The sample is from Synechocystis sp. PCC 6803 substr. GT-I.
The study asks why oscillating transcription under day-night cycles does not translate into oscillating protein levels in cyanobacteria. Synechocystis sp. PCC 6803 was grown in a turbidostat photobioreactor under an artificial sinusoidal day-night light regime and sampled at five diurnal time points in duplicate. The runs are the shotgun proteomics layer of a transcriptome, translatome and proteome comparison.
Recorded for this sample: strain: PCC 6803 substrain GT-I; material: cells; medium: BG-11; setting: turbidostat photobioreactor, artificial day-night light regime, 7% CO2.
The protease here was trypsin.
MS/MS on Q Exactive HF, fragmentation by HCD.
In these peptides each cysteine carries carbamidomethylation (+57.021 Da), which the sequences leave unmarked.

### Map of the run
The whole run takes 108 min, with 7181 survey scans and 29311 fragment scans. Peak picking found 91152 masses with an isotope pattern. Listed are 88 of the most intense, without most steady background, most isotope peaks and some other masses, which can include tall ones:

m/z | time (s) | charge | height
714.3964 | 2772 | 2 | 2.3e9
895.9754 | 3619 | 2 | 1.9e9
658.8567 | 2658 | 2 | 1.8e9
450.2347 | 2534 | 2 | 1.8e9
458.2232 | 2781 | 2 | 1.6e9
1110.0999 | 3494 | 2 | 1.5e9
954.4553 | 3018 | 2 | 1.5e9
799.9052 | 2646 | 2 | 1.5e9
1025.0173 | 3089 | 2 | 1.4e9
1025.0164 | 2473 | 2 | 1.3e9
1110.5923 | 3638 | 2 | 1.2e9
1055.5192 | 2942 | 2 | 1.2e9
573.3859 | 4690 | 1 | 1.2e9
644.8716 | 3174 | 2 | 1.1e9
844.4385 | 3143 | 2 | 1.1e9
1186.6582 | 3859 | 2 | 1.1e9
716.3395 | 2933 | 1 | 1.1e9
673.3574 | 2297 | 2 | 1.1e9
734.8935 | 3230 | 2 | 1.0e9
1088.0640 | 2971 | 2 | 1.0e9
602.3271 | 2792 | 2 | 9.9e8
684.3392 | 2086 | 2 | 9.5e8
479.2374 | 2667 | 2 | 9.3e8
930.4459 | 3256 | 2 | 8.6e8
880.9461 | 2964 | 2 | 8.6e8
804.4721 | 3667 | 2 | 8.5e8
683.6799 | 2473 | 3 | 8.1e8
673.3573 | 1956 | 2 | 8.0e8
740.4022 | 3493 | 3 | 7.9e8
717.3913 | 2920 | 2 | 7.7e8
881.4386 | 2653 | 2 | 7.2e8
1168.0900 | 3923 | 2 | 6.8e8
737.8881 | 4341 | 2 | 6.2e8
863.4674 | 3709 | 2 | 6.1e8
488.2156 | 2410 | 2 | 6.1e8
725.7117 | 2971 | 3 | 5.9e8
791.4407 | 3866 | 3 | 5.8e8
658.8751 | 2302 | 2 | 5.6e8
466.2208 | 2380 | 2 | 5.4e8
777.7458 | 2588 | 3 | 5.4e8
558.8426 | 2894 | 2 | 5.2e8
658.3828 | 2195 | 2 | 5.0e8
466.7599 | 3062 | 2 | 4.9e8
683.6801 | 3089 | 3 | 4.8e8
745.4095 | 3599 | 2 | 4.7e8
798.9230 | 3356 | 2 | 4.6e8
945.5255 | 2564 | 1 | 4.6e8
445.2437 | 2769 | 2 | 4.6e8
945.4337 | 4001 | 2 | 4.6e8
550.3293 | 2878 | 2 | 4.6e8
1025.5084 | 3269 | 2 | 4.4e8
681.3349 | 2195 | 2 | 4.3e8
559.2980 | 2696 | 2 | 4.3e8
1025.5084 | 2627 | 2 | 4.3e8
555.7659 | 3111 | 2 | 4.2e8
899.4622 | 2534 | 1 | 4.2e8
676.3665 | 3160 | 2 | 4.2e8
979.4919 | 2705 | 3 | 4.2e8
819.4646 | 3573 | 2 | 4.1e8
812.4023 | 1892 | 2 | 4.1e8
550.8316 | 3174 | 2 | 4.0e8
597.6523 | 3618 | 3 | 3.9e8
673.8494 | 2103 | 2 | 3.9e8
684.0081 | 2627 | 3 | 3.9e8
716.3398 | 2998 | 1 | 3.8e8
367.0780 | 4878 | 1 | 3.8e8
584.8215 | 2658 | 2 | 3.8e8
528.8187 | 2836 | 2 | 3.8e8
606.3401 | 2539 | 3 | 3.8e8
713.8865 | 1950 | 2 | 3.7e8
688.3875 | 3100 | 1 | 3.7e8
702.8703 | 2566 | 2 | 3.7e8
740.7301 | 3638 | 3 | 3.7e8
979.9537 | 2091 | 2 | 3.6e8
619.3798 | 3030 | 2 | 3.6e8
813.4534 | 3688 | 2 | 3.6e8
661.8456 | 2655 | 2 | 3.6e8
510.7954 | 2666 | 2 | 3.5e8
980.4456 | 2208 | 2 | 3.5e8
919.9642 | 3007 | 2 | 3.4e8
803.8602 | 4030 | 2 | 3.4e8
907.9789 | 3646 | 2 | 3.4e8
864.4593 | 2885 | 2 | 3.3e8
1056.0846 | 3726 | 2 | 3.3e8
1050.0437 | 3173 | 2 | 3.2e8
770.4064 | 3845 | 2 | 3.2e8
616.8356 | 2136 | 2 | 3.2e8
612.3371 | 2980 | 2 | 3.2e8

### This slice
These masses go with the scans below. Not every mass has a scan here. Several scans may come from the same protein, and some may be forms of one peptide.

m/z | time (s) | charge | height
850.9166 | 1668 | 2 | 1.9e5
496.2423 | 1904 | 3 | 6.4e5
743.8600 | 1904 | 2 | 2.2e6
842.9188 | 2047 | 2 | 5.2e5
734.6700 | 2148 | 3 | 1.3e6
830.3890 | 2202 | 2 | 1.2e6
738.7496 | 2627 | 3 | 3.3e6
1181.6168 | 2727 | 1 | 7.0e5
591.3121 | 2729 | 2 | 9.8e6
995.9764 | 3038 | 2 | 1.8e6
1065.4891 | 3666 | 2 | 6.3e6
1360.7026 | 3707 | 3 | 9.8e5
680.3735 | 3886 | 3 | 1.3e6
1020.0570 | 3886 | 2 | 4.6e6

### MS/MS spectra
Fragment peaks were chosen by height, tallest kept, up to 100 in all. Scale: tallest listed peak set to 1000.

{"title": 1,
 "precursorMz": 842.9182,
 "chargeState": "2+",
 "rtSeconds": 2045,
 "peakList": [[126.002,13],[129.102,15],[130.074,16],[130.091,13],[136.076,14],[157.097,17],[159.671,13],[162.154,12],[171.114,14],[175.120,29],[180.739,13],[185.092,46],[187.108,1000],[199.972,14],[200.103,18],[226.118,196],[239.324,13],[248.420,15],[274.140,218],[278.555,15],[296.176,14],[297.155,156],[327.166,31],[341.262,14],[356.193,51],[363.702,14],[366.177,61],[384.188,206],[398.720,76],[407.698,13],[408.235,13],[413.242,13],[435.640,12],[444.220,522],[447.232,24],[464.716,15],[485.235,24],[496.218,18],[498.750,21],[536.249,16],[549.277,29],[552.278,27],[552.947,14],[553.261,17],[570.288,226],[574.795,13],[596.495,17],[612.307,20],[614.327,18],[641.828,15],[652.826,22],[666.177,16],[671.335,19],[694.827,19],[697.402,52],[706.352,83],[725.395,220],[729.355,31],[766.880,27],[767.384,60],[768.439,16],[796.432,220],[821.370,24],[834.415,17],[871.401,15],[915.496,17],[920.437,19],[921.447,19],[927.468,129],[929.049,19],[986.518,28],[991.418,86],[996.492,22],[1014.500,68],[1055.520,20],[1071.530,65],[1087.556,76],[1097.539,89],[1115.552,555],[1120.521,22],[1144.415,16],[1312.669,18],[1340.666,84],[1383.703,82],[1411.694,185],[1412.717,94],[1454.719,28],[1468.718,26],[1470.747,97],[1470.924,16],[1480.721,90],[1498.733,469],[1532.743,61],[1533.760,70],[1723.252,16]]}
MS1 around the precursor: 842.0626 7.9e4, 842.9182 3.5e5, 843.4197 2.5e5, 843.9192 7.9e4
Interpreted peaks: 187.108 y2 +PA | 274.140 y3 +S | 570.288 y6 +PQA | 671.335 y7 +T | 444.220 b4 | 612.307 b6 +PA | 725.395 b7 +I | 796.432 b8 +A | 398.720 b8^2 | 927.468 b9 +M | 1014.500 b10 +S | 1115.552 b11 +T | 1340.666 b13 +PQ | 1411.694 b14 +A | 706.352 b14^2 | 1498.733 b15 +S | 327.166 y4-H2O | 552.278 y6-H2O | 553.261 y6-NH3 | 871.401 y9-H2O | 1055.520 y11-H2O | 996.492 b10-H2O | 498.750 b10-H2O^2 | 1097.539 b11-H2O | 549.277 b11-H2O^2 | 1480.721 b15-H2O | 697.402 a7 | 768.439 a8 | 1087.556 a11 | 1312.669 a13 | 1383.703 a14 | 1470.747 a15 | 157.097 int SP-CO | 185.092 int SP | 200.103 int QA | 226.118 int PQ | 297.155 int PQA | 384.188 int PQAS
Match: RTADPAIAMSTPQASPA
Probability: 99%
Could also be: none close
From: Ribonuclease Z (rnz, Q55132)

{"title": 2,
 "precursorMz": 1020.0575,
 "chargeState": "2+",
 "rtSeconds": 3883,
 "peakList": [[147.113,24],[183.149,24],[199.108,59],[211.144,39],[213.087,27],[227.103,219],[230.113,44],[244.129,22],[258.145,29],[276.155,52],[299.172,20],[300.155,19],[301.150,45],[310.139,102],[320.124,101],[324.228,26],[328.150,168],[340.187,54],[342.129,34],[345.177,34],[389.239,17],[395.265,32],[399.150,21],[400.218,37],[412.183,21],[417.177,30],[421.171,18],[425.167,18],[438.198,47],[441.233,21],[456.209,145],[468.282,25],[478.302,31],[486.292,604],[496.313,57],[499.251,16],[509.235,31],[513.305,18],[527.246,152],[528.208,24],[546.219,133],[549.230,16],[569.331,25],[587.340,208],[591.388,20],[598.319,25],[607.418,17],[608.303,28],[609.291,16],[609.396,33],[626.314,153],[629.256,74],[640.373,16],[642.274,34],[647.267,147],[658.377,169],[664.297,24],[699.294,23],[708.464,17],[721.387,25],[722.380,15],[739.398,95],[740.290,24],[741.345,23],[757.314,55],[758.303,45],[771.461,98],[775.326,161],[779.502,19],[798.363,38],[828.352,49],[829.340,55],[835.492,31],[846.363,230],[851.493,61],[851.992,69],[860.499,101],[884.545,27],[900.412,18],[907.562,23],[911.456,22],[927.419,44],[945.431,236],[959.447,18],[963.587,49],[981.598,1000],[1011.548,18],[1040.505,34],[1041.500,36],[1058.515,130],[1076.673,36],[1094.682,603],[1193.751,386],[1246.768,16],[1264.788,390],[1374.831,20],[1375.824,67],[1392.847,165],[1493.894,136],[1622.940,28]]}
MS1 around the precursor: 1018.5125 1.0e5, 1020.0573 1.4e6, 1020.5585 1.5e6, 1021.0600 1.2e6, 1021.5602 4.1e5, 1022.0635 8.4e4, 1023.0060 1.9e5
Interpreted peaks: 147.113 y1 +K | 276.155 y2 +E | 389.239 y3 +L | 486.292 y4 +P | 587.340 y5 +T | 658.377 y6 +A | 771.461 y7 +L | 884.545 y8 +L | 981.598 y9 +P | 1094.682 y10 +L | 1193.751 y11 +V | 1264.788 y12 +A | 1392.847 y13 +Q | 1493.894 y14 +T | 1622.940 y15 +E | 860.499 y16^2 +P | 320.124 b3 +FGD | 417.177 b4 +P | 546.219 b5 +E | 647.267 b6 +T | 775.326 b7 +Q | 846.363 b8 +A | 945.431 b9 +V | 1058.515 b10 +L | 258.145 y2-H2O | 468.282 y4-H2O | 569.331 y5-H2O | 640.373 y6-H2O | 963.587 y9-H2O | 1076.673 y10-H2O | 1246.768 y12-H2O | 1374.831 y13-H2O | 1375.824 y13-NH3 | 851.493 y16-H2O^2 | 851.992 y16-NH3^2 | 528.208 b5-H2O | 629.256 b6-H2O | 757.314 b7-H2O | 758.303 b7-NH3 | 828.352 b8-H2O | 829.340 b8-NH3 | 927.419 b9-H2O | 1040.505 b10-H2O | 1011.548 precursor-NH3^2 | 183.149 int LP-CO | 199.108 int TP | 211.144 int LP | 213.087 int DP | 227.103 int PE | 230.113 int TQ | 299.172 int QAV | 301.150 int TQA | 310.139 int PET-H2O | 324.228 int LPL | 328.150 int PET | 340.187 int PLE | 342.129 int DPE | 395.265 int PLLA | 399.150 int GDPE | 400.218 int TQAV | 441.233 int TPLE | 456.209 int PETQ | 496.313 int PLLAT | 527.246 int PETQA | 626.314 int PETQAV | 1041.500 b10-H2O iso1
Match: FGDPETQAVLPLLATPLEK
Probability: 99%
Could also be: none close
From: Phosphoribosylamine--glycine ligase (purD, P74232)

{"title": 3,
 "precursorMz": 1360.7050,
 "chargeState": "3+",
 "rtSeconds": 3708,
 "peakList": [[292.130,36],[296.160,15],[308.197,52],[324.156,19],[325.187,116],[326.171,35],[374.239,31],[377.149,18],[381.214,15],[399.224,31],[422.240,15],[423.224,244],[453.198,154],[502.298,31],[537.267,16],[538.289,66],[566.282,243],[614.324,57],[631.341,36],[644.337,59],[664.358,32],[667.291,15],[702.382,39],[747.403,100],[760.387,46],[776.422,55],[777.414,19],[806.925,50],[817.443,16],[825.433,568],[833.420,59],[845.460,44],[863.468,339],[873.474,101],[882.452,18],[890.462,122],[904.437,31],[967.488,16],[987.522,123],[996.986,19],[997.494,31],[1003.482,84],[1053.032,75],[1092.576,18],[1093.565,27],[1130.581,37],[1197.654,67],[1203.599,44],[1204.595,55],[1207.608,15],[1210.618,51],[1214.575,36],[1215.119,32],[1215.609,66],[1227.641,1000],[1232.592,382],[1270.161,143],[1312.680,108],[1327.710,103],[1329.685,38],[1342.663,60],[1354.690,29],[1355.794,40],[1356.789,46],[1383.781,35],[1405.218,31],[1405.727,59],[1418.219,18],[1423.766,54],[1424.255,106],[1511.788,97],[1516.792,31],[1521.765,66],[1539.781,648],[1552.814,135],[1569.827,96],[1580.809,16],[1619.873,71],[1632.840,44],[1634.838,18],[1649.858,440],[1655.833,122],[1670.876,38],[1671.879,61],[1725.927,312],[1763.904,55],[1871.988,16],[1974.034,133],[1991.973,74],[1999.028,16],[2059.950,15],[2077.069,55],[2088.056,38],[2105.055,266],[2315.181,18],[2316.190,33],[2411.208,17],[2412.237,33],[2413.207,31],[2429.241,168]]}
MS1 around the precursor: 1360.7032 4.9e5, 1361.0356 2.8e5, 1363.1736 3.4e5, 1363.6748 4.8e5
Interpreted peaks: 374.239 y3 +LNK | 502.298 y4 +Q | 631.341 y5 +E | 702.382 y6 +A | 833.420 y7 +M | 1130.581 y10 +PTV | 1227.641 y11 +P | 614.324 y11^2 | 1342.663 y12 +D | 1552.814 y14 +PL | 1649.858 y15 +P | 825.433 y15^2 | 1763.904 y16 +N | 882.452 y16^2 | 1974.034 y18 +PL | 987.522 y18^2 | 1270.161 y23^2 | 1423.766 y26^2 +PPL | 644.337 b6 | 1003.482 b9 +PFD | 1232.592 b11 +TQ | 1539.781 b14 +PPL | 1991.973 b18 | 2105.055 b19 +I | 1053.032 b19^2 | 2315.181 b21 +PL | 2429.241 b22 +N | 1215.119 b22^2 | 1210.618 y11-NH3 | 1632.840 y15-NH3 | 1214.575 b11-H2O | 1521.765 b14-H2O | 2411.208 b22-H2O | 1204.595 a11 | 1511.788 a14 | 2077.069 a19 | 296.160 int PPT | 308.197 int PPL | 324.156 int PPE | 325.187 int PLN | 326.171 int PLD | 422.240 int PLNP | 423.224 int PPLD | 453.198 int PPEE | 566.282 int PPEEI | 1424.255 y26^2 iso1 | 2316.190 b21 iso1
Match: ESLASRPFDTQPPLPPEEIPLNPPLDPPTVMAEQLNK isolated at M+2
Probability: 90%
Could also be: none close
From: Sll0602 protein (sll0602, Q55726)

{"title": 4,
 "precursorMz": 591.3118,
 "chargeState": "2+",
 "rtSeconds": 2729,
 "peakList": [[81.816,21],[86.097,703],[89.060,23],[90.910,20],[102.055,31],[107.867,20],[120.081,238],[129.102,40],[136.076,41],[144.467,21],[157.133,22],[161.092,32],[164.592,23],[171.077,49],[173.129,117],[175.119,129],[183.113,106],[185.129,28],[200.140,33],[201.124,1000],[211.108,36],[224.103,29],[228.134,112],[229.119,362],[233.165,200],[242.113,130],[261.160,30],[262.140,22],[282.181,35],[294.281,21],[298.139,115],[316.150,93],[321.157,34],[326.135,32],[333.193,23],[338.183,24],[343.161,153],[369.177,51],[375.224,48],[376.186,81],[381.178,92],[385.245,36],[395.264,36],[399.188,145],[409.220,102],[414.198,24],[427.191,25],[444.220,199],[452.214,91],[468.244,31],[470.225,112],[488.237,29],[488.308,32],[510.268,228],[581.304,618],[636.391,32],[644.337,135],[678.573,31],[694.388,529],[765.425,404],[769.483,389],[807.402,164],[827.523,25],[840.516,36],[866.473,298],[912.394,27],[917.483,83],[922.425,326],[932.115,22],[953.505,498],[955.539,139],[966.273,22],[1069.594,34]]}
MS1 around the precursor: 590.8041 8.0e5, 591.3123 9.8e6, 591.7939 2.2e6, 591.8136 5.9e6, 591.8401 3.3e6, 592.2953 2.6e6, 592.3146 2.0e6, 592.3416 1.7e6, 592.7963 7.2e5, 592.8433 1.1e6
Interpreted peaks: 175.119 y1 +R | 338.183 y2 +Y | 409.220 y3 +A | 510.268 y4 +T | 581.304 y5 +A | 694.388 y6 +I | 765.425 y7 +A | 866.473 y8 +T | 953.505 y9 +S | 229.119 b2 +DL | 316.150 b3 +S | 488.237 b5 +TA | 321.157 y2-NH3 | 211.108 b2-H2O | 298.139 b3-H2O | 399.188 b4-H2O | 470.225 b5-H2O | 201.124 a2 | 157.133 int AI-CO | 185.129 int AI | 86.097 imm(L/I) | 136.076 imm(Y)
Match: DLSTAIATAYR
Probability: 99%
Could also be: none close
From: Phosphoribosylamine--glycine ligase (purD, P74232)

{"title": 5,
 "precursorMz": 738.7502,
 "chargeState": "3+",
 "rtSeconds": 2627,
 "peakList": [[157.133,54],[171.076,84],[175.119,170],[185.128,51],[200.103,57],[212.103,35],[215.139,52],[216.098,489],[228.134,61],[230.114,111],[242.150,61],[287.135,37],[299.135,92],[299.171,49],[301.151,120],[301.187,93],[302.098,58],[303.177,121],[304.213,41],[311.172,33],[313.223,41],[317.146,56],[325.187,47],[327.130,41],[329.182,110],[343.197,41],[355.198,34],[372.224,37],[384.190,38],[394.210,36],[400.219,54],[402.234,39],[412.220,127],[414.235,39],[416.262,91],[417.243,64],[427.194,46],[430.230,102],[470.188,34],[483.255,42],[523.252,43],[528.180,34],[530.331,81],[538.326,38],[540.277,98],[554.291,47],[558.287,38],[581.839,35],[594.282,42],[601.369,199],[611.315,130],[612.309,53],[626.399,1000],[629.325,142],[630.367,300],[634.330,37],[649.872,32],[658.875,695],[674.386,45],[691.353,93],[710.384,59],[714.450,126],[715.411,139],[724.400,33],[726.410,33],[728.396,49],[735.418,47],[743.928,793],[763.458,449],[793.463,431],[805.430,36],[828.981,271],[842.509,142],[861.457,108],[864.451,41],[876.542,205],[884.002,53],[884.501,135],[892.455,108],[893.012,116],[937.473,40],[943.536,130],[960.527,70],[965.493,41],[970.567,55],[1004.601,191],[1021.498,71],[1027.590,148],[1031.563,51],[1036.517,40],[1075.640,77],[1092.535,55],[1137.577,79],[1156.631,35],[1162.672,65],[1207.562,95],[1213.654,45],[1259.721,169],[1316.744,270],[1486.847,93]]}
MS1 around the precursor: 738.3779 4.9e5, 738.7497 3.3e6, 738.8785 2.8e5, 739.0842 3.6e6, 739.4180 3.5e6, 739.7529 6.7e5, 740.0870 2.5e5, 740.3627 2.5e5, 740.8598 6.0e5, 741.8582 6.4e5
Interpreted peaks: 175.119 y1 +R | 303.177 y2 +Q | 416.262 y3 +I | 626.399 y5 +PI | 763.458 y6 +H | 876.542 y7 +L | 1004.601 y8 +Q | 1075.640 y9 +A | 538.326 y9^2 | 1162.672 y10 +S | 581.839 y10^2 | 1259.721 y11 +P | 630.367 y11^2 | 1316.744 y12 +G | 658.875 y12^2 | 715.411 y13^2 +L | 1486.847 y14 +G | 743.928 y14^2 | 793.463 y15^2 +V | 828.981 y16^2 +A | 893.012 y17^2 +Q | 943.536 y18^2 +T | 216.098 b3 +SGA | 329.182 b4 +L | 430.230 b5 +T | 558.287 b6 +Q | 629.325 b7 +A | 728.396 b8 +V | 649.872 y12-H2O^2 | 735.418 y14-NH3^2 | 884.002 y17-H2O^2 | 884.501 y17-NH3^2 | 311.172 b4-H2O | 412.220 b5-H2O | 540.277 b6-H2O | 611.315 b7-H2O | 710.384 b8-H2O | 301.187 a4 | 402.234 a5 | 157.133 int AL-CO | 185.128 int AL | 200.103 int QA | 212.103 int TQ-H2O | 215.139 int LT | 228.134 int AVG | 230.114 int TQ | 242.150 int QL | 287.135 int SAQ | 299.171 int QAV | 301.151 int TQA | 325.187 int GLGP | 343.197 int LTQ | 355.198 int LGPS | 384.190 int PSAQ | 400.219 int TQAV | 414.235 int ALTQ | 634.330 int PSAQLH
Match: SGALTQAVGLGPSAQLHPIIQR
Probability: 99%
Could also be: none close
From: Sll0602 protein (sll0602, Q55726)

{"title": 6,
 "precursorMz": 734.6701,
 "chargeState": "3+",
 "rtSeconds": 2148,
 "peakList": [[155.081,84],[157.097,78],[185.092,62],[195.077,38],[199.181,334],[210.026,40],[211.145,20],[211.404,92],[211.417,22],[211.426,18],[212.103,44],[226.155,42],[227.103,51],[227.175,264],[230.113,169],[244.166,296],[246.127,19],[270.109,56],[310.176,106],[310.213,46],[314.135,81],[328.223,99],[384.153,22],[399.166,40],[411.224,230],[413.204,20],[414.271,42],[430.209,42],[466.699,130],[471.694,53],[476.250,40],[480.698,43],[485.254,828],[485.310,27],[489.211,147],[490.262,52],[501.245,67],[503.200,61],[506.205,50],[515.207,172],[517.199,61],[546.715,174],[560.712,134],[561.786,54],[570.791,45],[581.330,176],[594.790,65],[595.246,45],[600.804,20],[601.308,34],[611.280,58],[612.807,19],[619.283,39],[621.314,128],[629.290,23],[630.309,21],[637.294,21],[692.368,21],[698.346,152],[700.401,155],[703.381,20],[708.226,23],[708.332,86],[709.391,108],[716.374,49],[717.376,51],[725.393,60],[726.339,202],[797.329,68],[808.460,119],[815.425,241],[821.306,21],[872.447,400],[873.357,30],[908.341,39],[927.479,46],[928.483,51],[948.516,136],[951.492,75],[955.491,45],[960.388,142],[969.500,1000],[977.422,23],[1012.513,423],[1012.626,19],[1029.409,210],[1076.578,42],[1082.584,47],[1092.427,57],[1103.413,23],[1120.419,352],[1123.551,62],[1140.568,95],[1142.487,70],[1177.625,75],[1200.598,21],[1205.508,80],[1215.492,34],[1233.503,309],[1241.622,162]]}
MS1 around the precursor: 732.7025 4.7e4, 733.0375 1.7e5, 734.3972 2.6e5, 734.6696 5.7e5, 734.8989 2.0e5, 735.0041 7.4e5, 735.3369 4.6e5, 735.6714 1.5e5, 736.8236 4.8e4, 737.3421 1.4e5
Interpreted peaks: 244.166 y2 +PK | 414.271 y4 +GL | 485.310 y5 +A | 700.401 y8 +GGT | 815.425 y9 +N(deam) | 872.447 y10 +G | 969.500 y11 +P | 485.254 y11^2 | 1082.584 y12 +L | 185.092 b2 +SP | 314.135 b3 +E | 413.204 b4 +V | 637.294 b6 +SH | 797.329 b7 +C | 399.166 b7^2 | 960.388 b8 +Y | 480.698 b8^2 | 1120.419 b9 +C | 560.712 b9^2 | 1233.503 b10 +L | 226.155 y2-H2O | 951.492 y11-H2O | 476.250 y11-H2O^2 | 612.807 y13-H2O^2 | 619.283 b6-H2O | 471.694 b8-H2O^2 | 1215.492 b10-H2O | 157.097 a2 | 1092.427 a9 | 1205.508 a10 | 155.081 int PG | 211.145 int LP | 212.103 int GTA-H2O | 227.103 int PE | 230.113 int GTA | 270.109 int PGN(deam) | 384.153 int PGN(deam)GG
Match: SPEVSHCYCLPGN(deam)GGTAGLPK
Probability: 99%
Could also be: none close
From: Phosphoribosylamine--glycine ligase (purD, P74232)

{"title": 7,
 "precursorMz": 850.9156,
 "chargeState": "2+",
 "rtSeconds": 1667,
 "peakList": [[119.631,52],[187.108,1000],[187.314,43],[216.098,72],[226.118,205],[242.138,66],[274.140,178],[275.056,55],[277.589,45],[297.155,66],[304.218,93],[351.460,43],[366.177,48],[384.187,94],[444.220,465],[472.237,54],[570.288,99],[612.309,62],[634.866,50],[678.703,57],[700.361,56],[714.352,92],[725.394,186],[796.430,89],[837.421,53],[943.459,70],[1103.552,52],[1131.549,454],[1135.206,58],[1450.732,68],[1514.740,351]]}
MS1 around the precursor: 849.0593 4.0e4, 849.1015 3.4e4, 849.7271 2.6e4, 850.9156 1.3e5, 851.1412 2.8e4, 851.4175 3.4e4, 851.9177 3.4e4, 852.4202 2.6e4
Against scan 1, this peptide measures about 15.99 Da heavier. Shared peaks include scan 1's b4, b6, b7, b8, y2, y3 and y6. Moved by the same mass, divided by the ion's charge: that scan's b9 to 943.459, b11 to 1131.549, b14^2 to 714.352.
Interpreted peaks: 187.108 y2 +PA | 274.140 y3 +S | 570.288 y6 +PQA | 444.220 b4 | 612.309 b6 +PA | 725.394 b7 +I | 796.430 b8 +A | 943.459 b9 +M(ox) | 472.237 b9^2 | 1131.549 b11 +ST | 714.352 b14^2 +PQA | 1450.732 b15-CH4SO | 1103.552 a11 | 226.118 int PQ | 297.155 int PQA | 384.187 int PQAS
Match: RTADPAIAM(ox)STPQASPA
Probability: 99%
Could also be: none close
From: Ribonuclease Z (rnz, Q55132)

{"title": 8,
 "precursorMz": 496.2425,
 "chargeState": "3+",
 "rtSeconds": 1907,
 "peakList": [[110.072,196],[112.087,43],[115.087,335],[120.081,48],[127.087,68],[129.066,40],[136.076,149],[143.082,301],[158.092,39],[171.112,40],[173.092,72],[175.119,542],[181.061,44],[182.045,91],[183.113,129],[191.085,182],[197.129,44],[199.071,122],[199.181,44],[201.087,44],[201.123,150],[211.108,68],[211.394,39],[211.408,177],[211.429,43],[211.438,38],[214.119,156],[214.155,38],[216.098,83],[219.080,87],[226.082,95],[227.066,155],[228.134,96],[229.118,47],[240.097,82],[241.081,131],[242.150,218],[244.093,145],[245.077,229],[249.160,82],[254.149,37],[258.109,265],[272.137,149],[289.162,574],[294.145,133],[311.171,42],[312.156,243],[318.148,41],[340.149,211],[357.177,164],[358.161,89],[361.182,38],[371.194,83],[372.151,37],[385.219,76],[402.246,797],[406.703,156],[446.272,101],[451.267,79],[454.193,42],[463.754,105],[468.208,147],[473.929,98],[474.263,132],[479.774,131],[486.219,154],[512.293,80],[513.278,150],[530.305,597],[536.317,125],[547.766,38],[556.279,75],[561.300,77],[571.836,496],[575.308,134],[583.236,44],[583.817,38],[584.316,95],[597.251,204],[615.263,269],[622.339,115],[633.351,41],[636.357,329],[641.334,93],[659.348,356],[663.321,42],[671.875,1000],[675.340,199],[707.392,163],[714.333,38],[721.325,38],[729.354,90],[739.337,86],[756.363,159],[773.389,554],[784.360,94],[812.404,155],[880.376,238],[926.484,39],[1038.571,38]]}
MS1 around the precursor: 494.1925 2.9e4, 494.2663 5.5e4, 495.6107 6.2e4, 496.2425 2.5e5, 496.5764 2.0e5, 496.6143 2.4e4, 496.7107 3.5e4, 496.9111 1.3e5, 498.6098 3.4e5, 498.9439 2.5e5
Interpreted peaks: 175.119 y1 +R | 289.162 y2 +N | 402.246 y3 +L | 530.305 y4 +Q | 659.348 y5 +E | 773.389 y6 +N | 245.077 b2 +ED | 358.161 b3 +I | 486.219 b4 +Q | 615.263 b5 +E | 714.333 b6 +V | 158.092 y1-NH3 | 272.137 y2-NH3 | 385.219 y3-NH3 | 512.293 y4-H2O | 513.278 y4-NH3 | 641.334 y5-H2O | 756.363 y6-NH3 | 556.279 y9-H2O^2 | 227.066 b2-H2O | 340.149 b3-H2O | 468.208 b4-H2O | 597.251 b5-H2O | 357.177 int DIQ | 371.194 int IQE | 372.151 int NEQ | 112.087 imm(R-NH3)
Match: EDIQEVNEQLNR
Probability: 99%
Could also be: none close
From: Sll0602 protein (sll0602, Q55726)

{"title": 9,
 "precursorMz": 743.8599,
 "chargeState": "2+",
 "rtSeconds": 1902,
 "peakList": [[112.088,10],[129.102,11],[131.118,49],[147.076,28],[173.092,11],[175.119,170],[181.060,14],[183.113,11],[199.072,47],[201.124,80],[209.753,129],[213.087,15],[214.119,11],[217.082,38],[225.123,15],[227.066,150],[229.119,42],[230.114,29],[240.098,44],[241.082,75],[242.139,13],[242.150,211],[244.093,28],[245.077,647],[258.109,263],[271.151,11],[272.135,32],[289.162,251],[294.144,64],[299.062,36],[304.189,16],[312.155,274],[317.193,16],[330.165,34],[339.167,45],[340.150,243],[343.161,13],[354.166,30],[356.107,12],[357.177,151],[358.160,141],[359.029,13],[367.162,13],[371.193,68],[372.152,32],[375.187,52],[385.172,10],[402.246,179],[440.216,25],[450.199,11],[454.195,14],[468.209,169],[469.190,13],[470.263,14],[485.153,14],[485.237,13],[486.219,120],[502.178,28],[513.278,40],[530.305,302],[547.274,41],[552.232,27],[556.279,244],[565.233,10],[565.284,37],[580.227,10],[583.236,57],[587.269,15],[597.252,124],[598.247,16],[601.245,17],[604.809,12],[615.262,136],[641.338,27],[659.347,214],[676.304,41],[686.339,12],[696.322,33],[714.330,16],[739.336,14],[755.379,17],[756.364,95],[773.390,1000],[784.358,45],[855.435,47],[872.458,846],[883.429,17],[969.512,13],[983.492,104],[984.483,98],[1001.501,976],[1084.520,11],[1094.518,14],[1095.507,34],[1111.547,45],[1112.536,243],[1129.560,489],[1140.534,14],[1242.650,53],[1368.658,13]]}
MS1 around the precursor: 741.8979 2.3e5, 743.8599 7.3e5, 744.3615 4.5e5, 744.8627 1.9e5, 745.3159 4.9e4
The same neutral mass as scan 8, at another charge and at about the same time. The peaks in common include that scan's b5, b6, y1, y2, y3, y4, y5 and y6.
Interpreted peaks: 175.119 y1 +R | 289.162 y2 +N | 402.246 y3 +L | 530.305 y4 +Q | 659.347 y5 +E | 773.390 y6 +N | 872.458 y7 +V | 1001.501 y8 +E | 1129.560 y9 +Q | 565.284 y9^2 | 1242.650 y10 +I | 245.077 b2 +ED | 358.160 b3 +I | 486.219 b4 +Q | 615.262 b5 +E | 714.330 b6 +V | 271.151 y2-H2O | 272.135 y2-NH3 | 513.278 y4-NH3 | 641.338 y5-H2O | 755.379 y6-H2O | 756.364 y6-NH3 | 855.435 y7-NH3 | 983.492 y8-H2O | 984.483 y8-NH3 | 1111.547 y9-H2O | 1112.536 y9-NH3 | 556.279 y9-H2O^2 | 227.066 b2-H2O | 340.150 b3-H2O | 468.209 b4-H2O | 469.190 b4-NH3 | 597.252 b5-H2O | 696.322 b6-H2O | 217.082 a2 | 330.165 a3 | 587.269 a5 | 686.339 a6 | 201.124 int DI-CO | 214.119 int VN | 229.119 int DI | 230.114 int QE-CO | 240.098 int QE-H2O | 242.150 int IQ | 244.093 int NE | 258.109 int QE | 343.161 int EVN | 357.177 int DIQ | 371.193 int IQE | 372.152 int NEQ | 470.263 int IQEV | 485.237 int NEQL | 112.088 imm(R-NH3)
Match: EDIQEVNEQLNR
Probability: 99%
Could also be: none close
From: Sll0602 protein (sll0602, Q55726)

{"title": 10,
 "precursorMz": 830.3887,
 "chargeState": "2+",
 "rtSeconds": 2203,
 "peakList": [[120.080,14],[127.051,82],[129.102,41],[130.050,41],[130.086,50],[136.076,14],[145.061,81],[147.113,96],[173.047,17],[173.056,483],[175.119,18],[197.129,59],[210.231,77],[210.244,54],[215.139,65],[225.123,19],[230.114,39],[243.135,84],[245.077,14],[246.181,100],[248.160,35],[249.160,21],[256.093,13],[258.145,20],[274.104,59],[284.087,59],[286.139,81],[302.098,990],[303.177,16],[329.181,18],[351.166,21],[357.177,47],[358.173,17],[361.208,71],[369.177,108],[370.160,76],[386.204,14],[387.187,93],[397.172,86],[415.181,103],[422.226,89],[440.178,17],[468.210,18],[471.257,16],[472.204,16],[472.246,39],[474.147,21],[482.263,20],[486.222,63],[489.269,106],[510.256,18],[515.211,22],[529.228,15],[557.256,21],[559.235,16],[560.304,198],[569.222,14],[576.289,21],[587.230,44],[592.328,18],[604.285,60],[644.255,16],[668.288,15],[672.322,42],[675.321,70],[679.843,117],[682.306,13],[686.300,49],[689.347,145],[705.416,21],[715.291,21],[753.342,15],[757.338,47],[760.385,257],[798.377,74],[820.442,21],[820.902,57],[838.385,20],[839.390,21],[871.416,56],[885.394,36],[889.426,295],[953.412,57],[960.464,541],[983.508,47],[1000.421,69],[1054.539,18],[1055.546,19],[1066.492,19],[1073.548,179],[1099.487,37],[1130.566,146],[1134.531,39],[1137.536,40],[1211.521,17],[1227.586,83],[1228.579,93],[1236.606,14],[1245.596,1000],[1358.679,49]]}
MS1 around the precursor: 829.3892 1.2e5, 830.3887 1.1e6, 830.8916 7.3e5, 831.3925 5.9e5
Interpreted peaks: 147.113 y1 +K | 246.181 y2 +V | 361.208 y3 +D | 489.269 y4 +Q | 560.304 y5 +A | 689.347 y6 +E | 760.385 y7 +A | 889.426 y8 +E | 960.464 y9 +A | 1073.548 y10 +L | 1130.566 y11 +G | 1245.596 y12 +N(deam) | 1358.679 y13 +I | 679.843 y13^2 | 173.056 b2 +GD | 302.098 b3 +E | 415.181 b4 +I | 587.230 b6 +N(deam)G | 129.102 y1-H2O | 130.086 y1-NH3 | 471.257 y4-H2O | 672.322 y6-NH3 | 871.416 y8-H2O | 1055.546 y10-H2O | 1227.586 y12-H2O | 1228.579 y12-NH3 | 284.087 b3-H2O | 397.172 b4-H2O | 569.222 b6-H2O | 682.306 b7-H2O | 753.342 b8-H2O | 145.061 a2 | 274.104 a3 | 387.187 a4 | 559.235 a6 | 215.139 int EI-CO | 225.123 int EI-H2O | 243.135 int EI | 245.077 int DE | 286.139 int IN(deam)G | 357.177 int N(deam)GLA
Match: GDEIN(deam)GLAEAEAQDVK
Probability: 99%
Could also be: none close
From: Phosphoribosylamine--glycine ligase (purD, P74232)

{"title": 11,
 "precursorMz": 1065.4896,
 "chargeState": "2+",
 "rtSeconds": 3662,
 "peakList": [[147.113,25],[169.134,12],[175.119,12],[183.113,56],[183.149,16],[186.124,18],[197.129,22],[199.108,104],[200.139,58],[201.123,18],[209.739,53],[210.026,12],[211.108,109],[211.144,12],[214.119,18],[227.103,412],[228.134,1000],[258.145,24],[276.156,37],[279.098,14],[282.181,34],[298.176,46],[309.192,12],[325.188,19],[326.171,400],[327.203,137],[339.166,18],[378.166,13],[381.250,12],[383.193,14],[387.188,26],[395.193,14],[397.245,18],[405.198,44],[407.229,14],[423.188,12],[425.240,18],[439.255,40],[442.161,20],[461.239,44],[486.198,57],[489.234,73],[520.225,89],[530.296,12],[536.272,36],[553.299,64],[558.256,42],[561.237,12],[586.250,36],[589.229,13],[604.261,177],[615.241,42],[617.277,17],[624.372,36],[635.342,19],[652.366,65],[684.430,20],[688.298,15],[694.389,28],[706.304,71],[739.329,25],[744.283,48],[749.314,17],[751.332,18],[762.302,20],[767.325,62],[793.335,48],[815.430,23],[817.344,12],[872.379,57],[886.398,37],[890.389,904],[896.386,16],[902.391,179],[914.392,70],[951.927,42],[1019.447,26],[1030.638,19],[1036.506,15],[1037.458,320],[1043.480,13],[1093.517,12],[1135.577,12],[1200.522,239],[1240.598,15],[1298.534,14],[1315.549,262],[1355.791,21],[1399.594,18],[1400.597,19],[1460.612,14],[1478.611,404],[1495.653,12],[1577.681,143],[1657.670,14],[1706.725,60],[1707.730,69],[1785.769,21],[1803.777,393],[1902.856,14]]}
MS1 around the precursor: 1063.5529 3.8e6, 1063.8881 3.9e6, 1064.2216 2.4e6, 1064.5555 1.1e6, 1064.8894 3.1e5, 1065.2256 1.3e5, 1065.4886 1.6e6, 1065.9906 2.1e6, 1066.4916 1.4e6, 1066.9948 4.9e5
Interpreted peaks: 147.113 y1 +K | 276.156 y2 +E | 405.198 y3 +E | 520.225 y4 +D | 706.304 y5 +W | 793.335 y6 +S | 890.389 y7 +P | 1037.458 y8 +F | 1200.522 y9 +Y | 1315.549 y10 +D | 1478.611 y11 +Y | 1577.681 y12 +V | 1706.725 y13 +E | 1803.777 y14 +P | 902.391 y14^2 | 1902.856 y15 +V | 951.927 y15^2 | 228.134 b2 +LN | 327.203 b3 +V | 553.299 b5 +PE | 652.366 b6 +V | 815.430 b7 +Y | 1093.517 b9 +DY | 1240.598 b10 +F | 258.145 y2-H2O | 387.188 y3-H2O | 688.298 y5-H2O | 872.379 y7-H2O | 1019.447 y8-H2O | 1298.534 y10-NH3 | 1460.612 y11-H2O | 1785.769 y14-H2O | 211.108 b2-NH3 | 309.192 b3-H2O | 407.229 b4-NH3 | 536.272 b5-NH3 | 635.342 b6-NH3 | 200.139 a2 | 624.372 a6 | 169.134 int VP-CO | 186.124 int NV-CO | 197.129 int VP | 199.108 int PE-CO | 214.119 int NV | 227.103 int PE | 279.098 int YD | 326.171 int VPE | 378.166 int VYD | 425.240 int VPEV | 442.161 int YDY | 486.198 int PSWD | 489.234 int PEVY | 589.229 int YDYF | 604.261 int PEVYD | 615.241 int PSWDE | 744.283 int PSWDEE | 767.325 int PEVYDY | 1707.730 y13 iso1
Match: LNVPEVYDYFPSWDEEK
Probability: 99%
Could also be: none close
From: Sll0602 protein (sll0602, Q55726)

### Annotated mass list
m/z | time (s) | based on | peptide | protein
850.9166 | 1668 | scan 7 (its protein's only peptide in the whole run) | RTADPAIAM(ox)STPQASPA | rnz (rests on one peptide)
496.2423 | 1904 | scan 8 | EDIQEVNEQLNR | Sll0602 protein (Q55726)
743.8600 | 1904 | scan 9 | EDIQEVNEQLNR | Sll0602 protein (Q55726)
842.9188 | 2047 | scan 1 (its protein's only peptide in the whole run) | RTADPAIAMSTPQASPA | rnz (rests on one peptide)
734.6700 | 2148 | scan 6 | SPEVSHCYCLPGN(deam)GGTAGLPK | purD
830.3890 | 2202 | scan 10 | GDEIN(deam)GLAEAEAQDVK | purD
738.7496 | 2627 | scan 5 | SGALTQAVGLGPSAQLHPIIQR | Sll0602 protein (Q55726)
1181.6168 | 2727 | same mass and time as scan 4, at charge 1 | DLSTAIATAYR | purD
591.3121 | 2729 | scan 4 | DLSTAIATAYR | purD
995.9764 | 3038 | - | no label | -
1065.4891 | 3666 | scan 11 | LNVPEVYDYFPSWDEEK | Sll0602 protein (Q55726)
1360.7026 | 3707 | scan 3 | ESLASRPFDTQPPLPPEEIPLNPPLDPPTVMAEQLNK isolated at M+2 | Sll0602 protein (Q55726)
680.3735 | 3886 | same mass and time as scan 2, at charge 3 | FGDPETQAVLPLLATPLEK | purD
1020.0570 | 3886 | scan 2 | FGDPETQAVLPLLATPLEK | purD

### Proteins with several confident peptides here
- Scans 2, 4, 6 and 10: 4 peptides of Phosphoribosylamine--glycine ligase (purD, P74232). These scans cover residues 22-42, 286-304, 344-359 and 388-398 of its 419 residues.
- Scans 3, 5, 8, 9 and 11: 4 peptides of Sll0602 protein (sll0602, Q55726). These scans cover residues 92-108, 346-357, 432-453 and 593-629 of its 691 residues.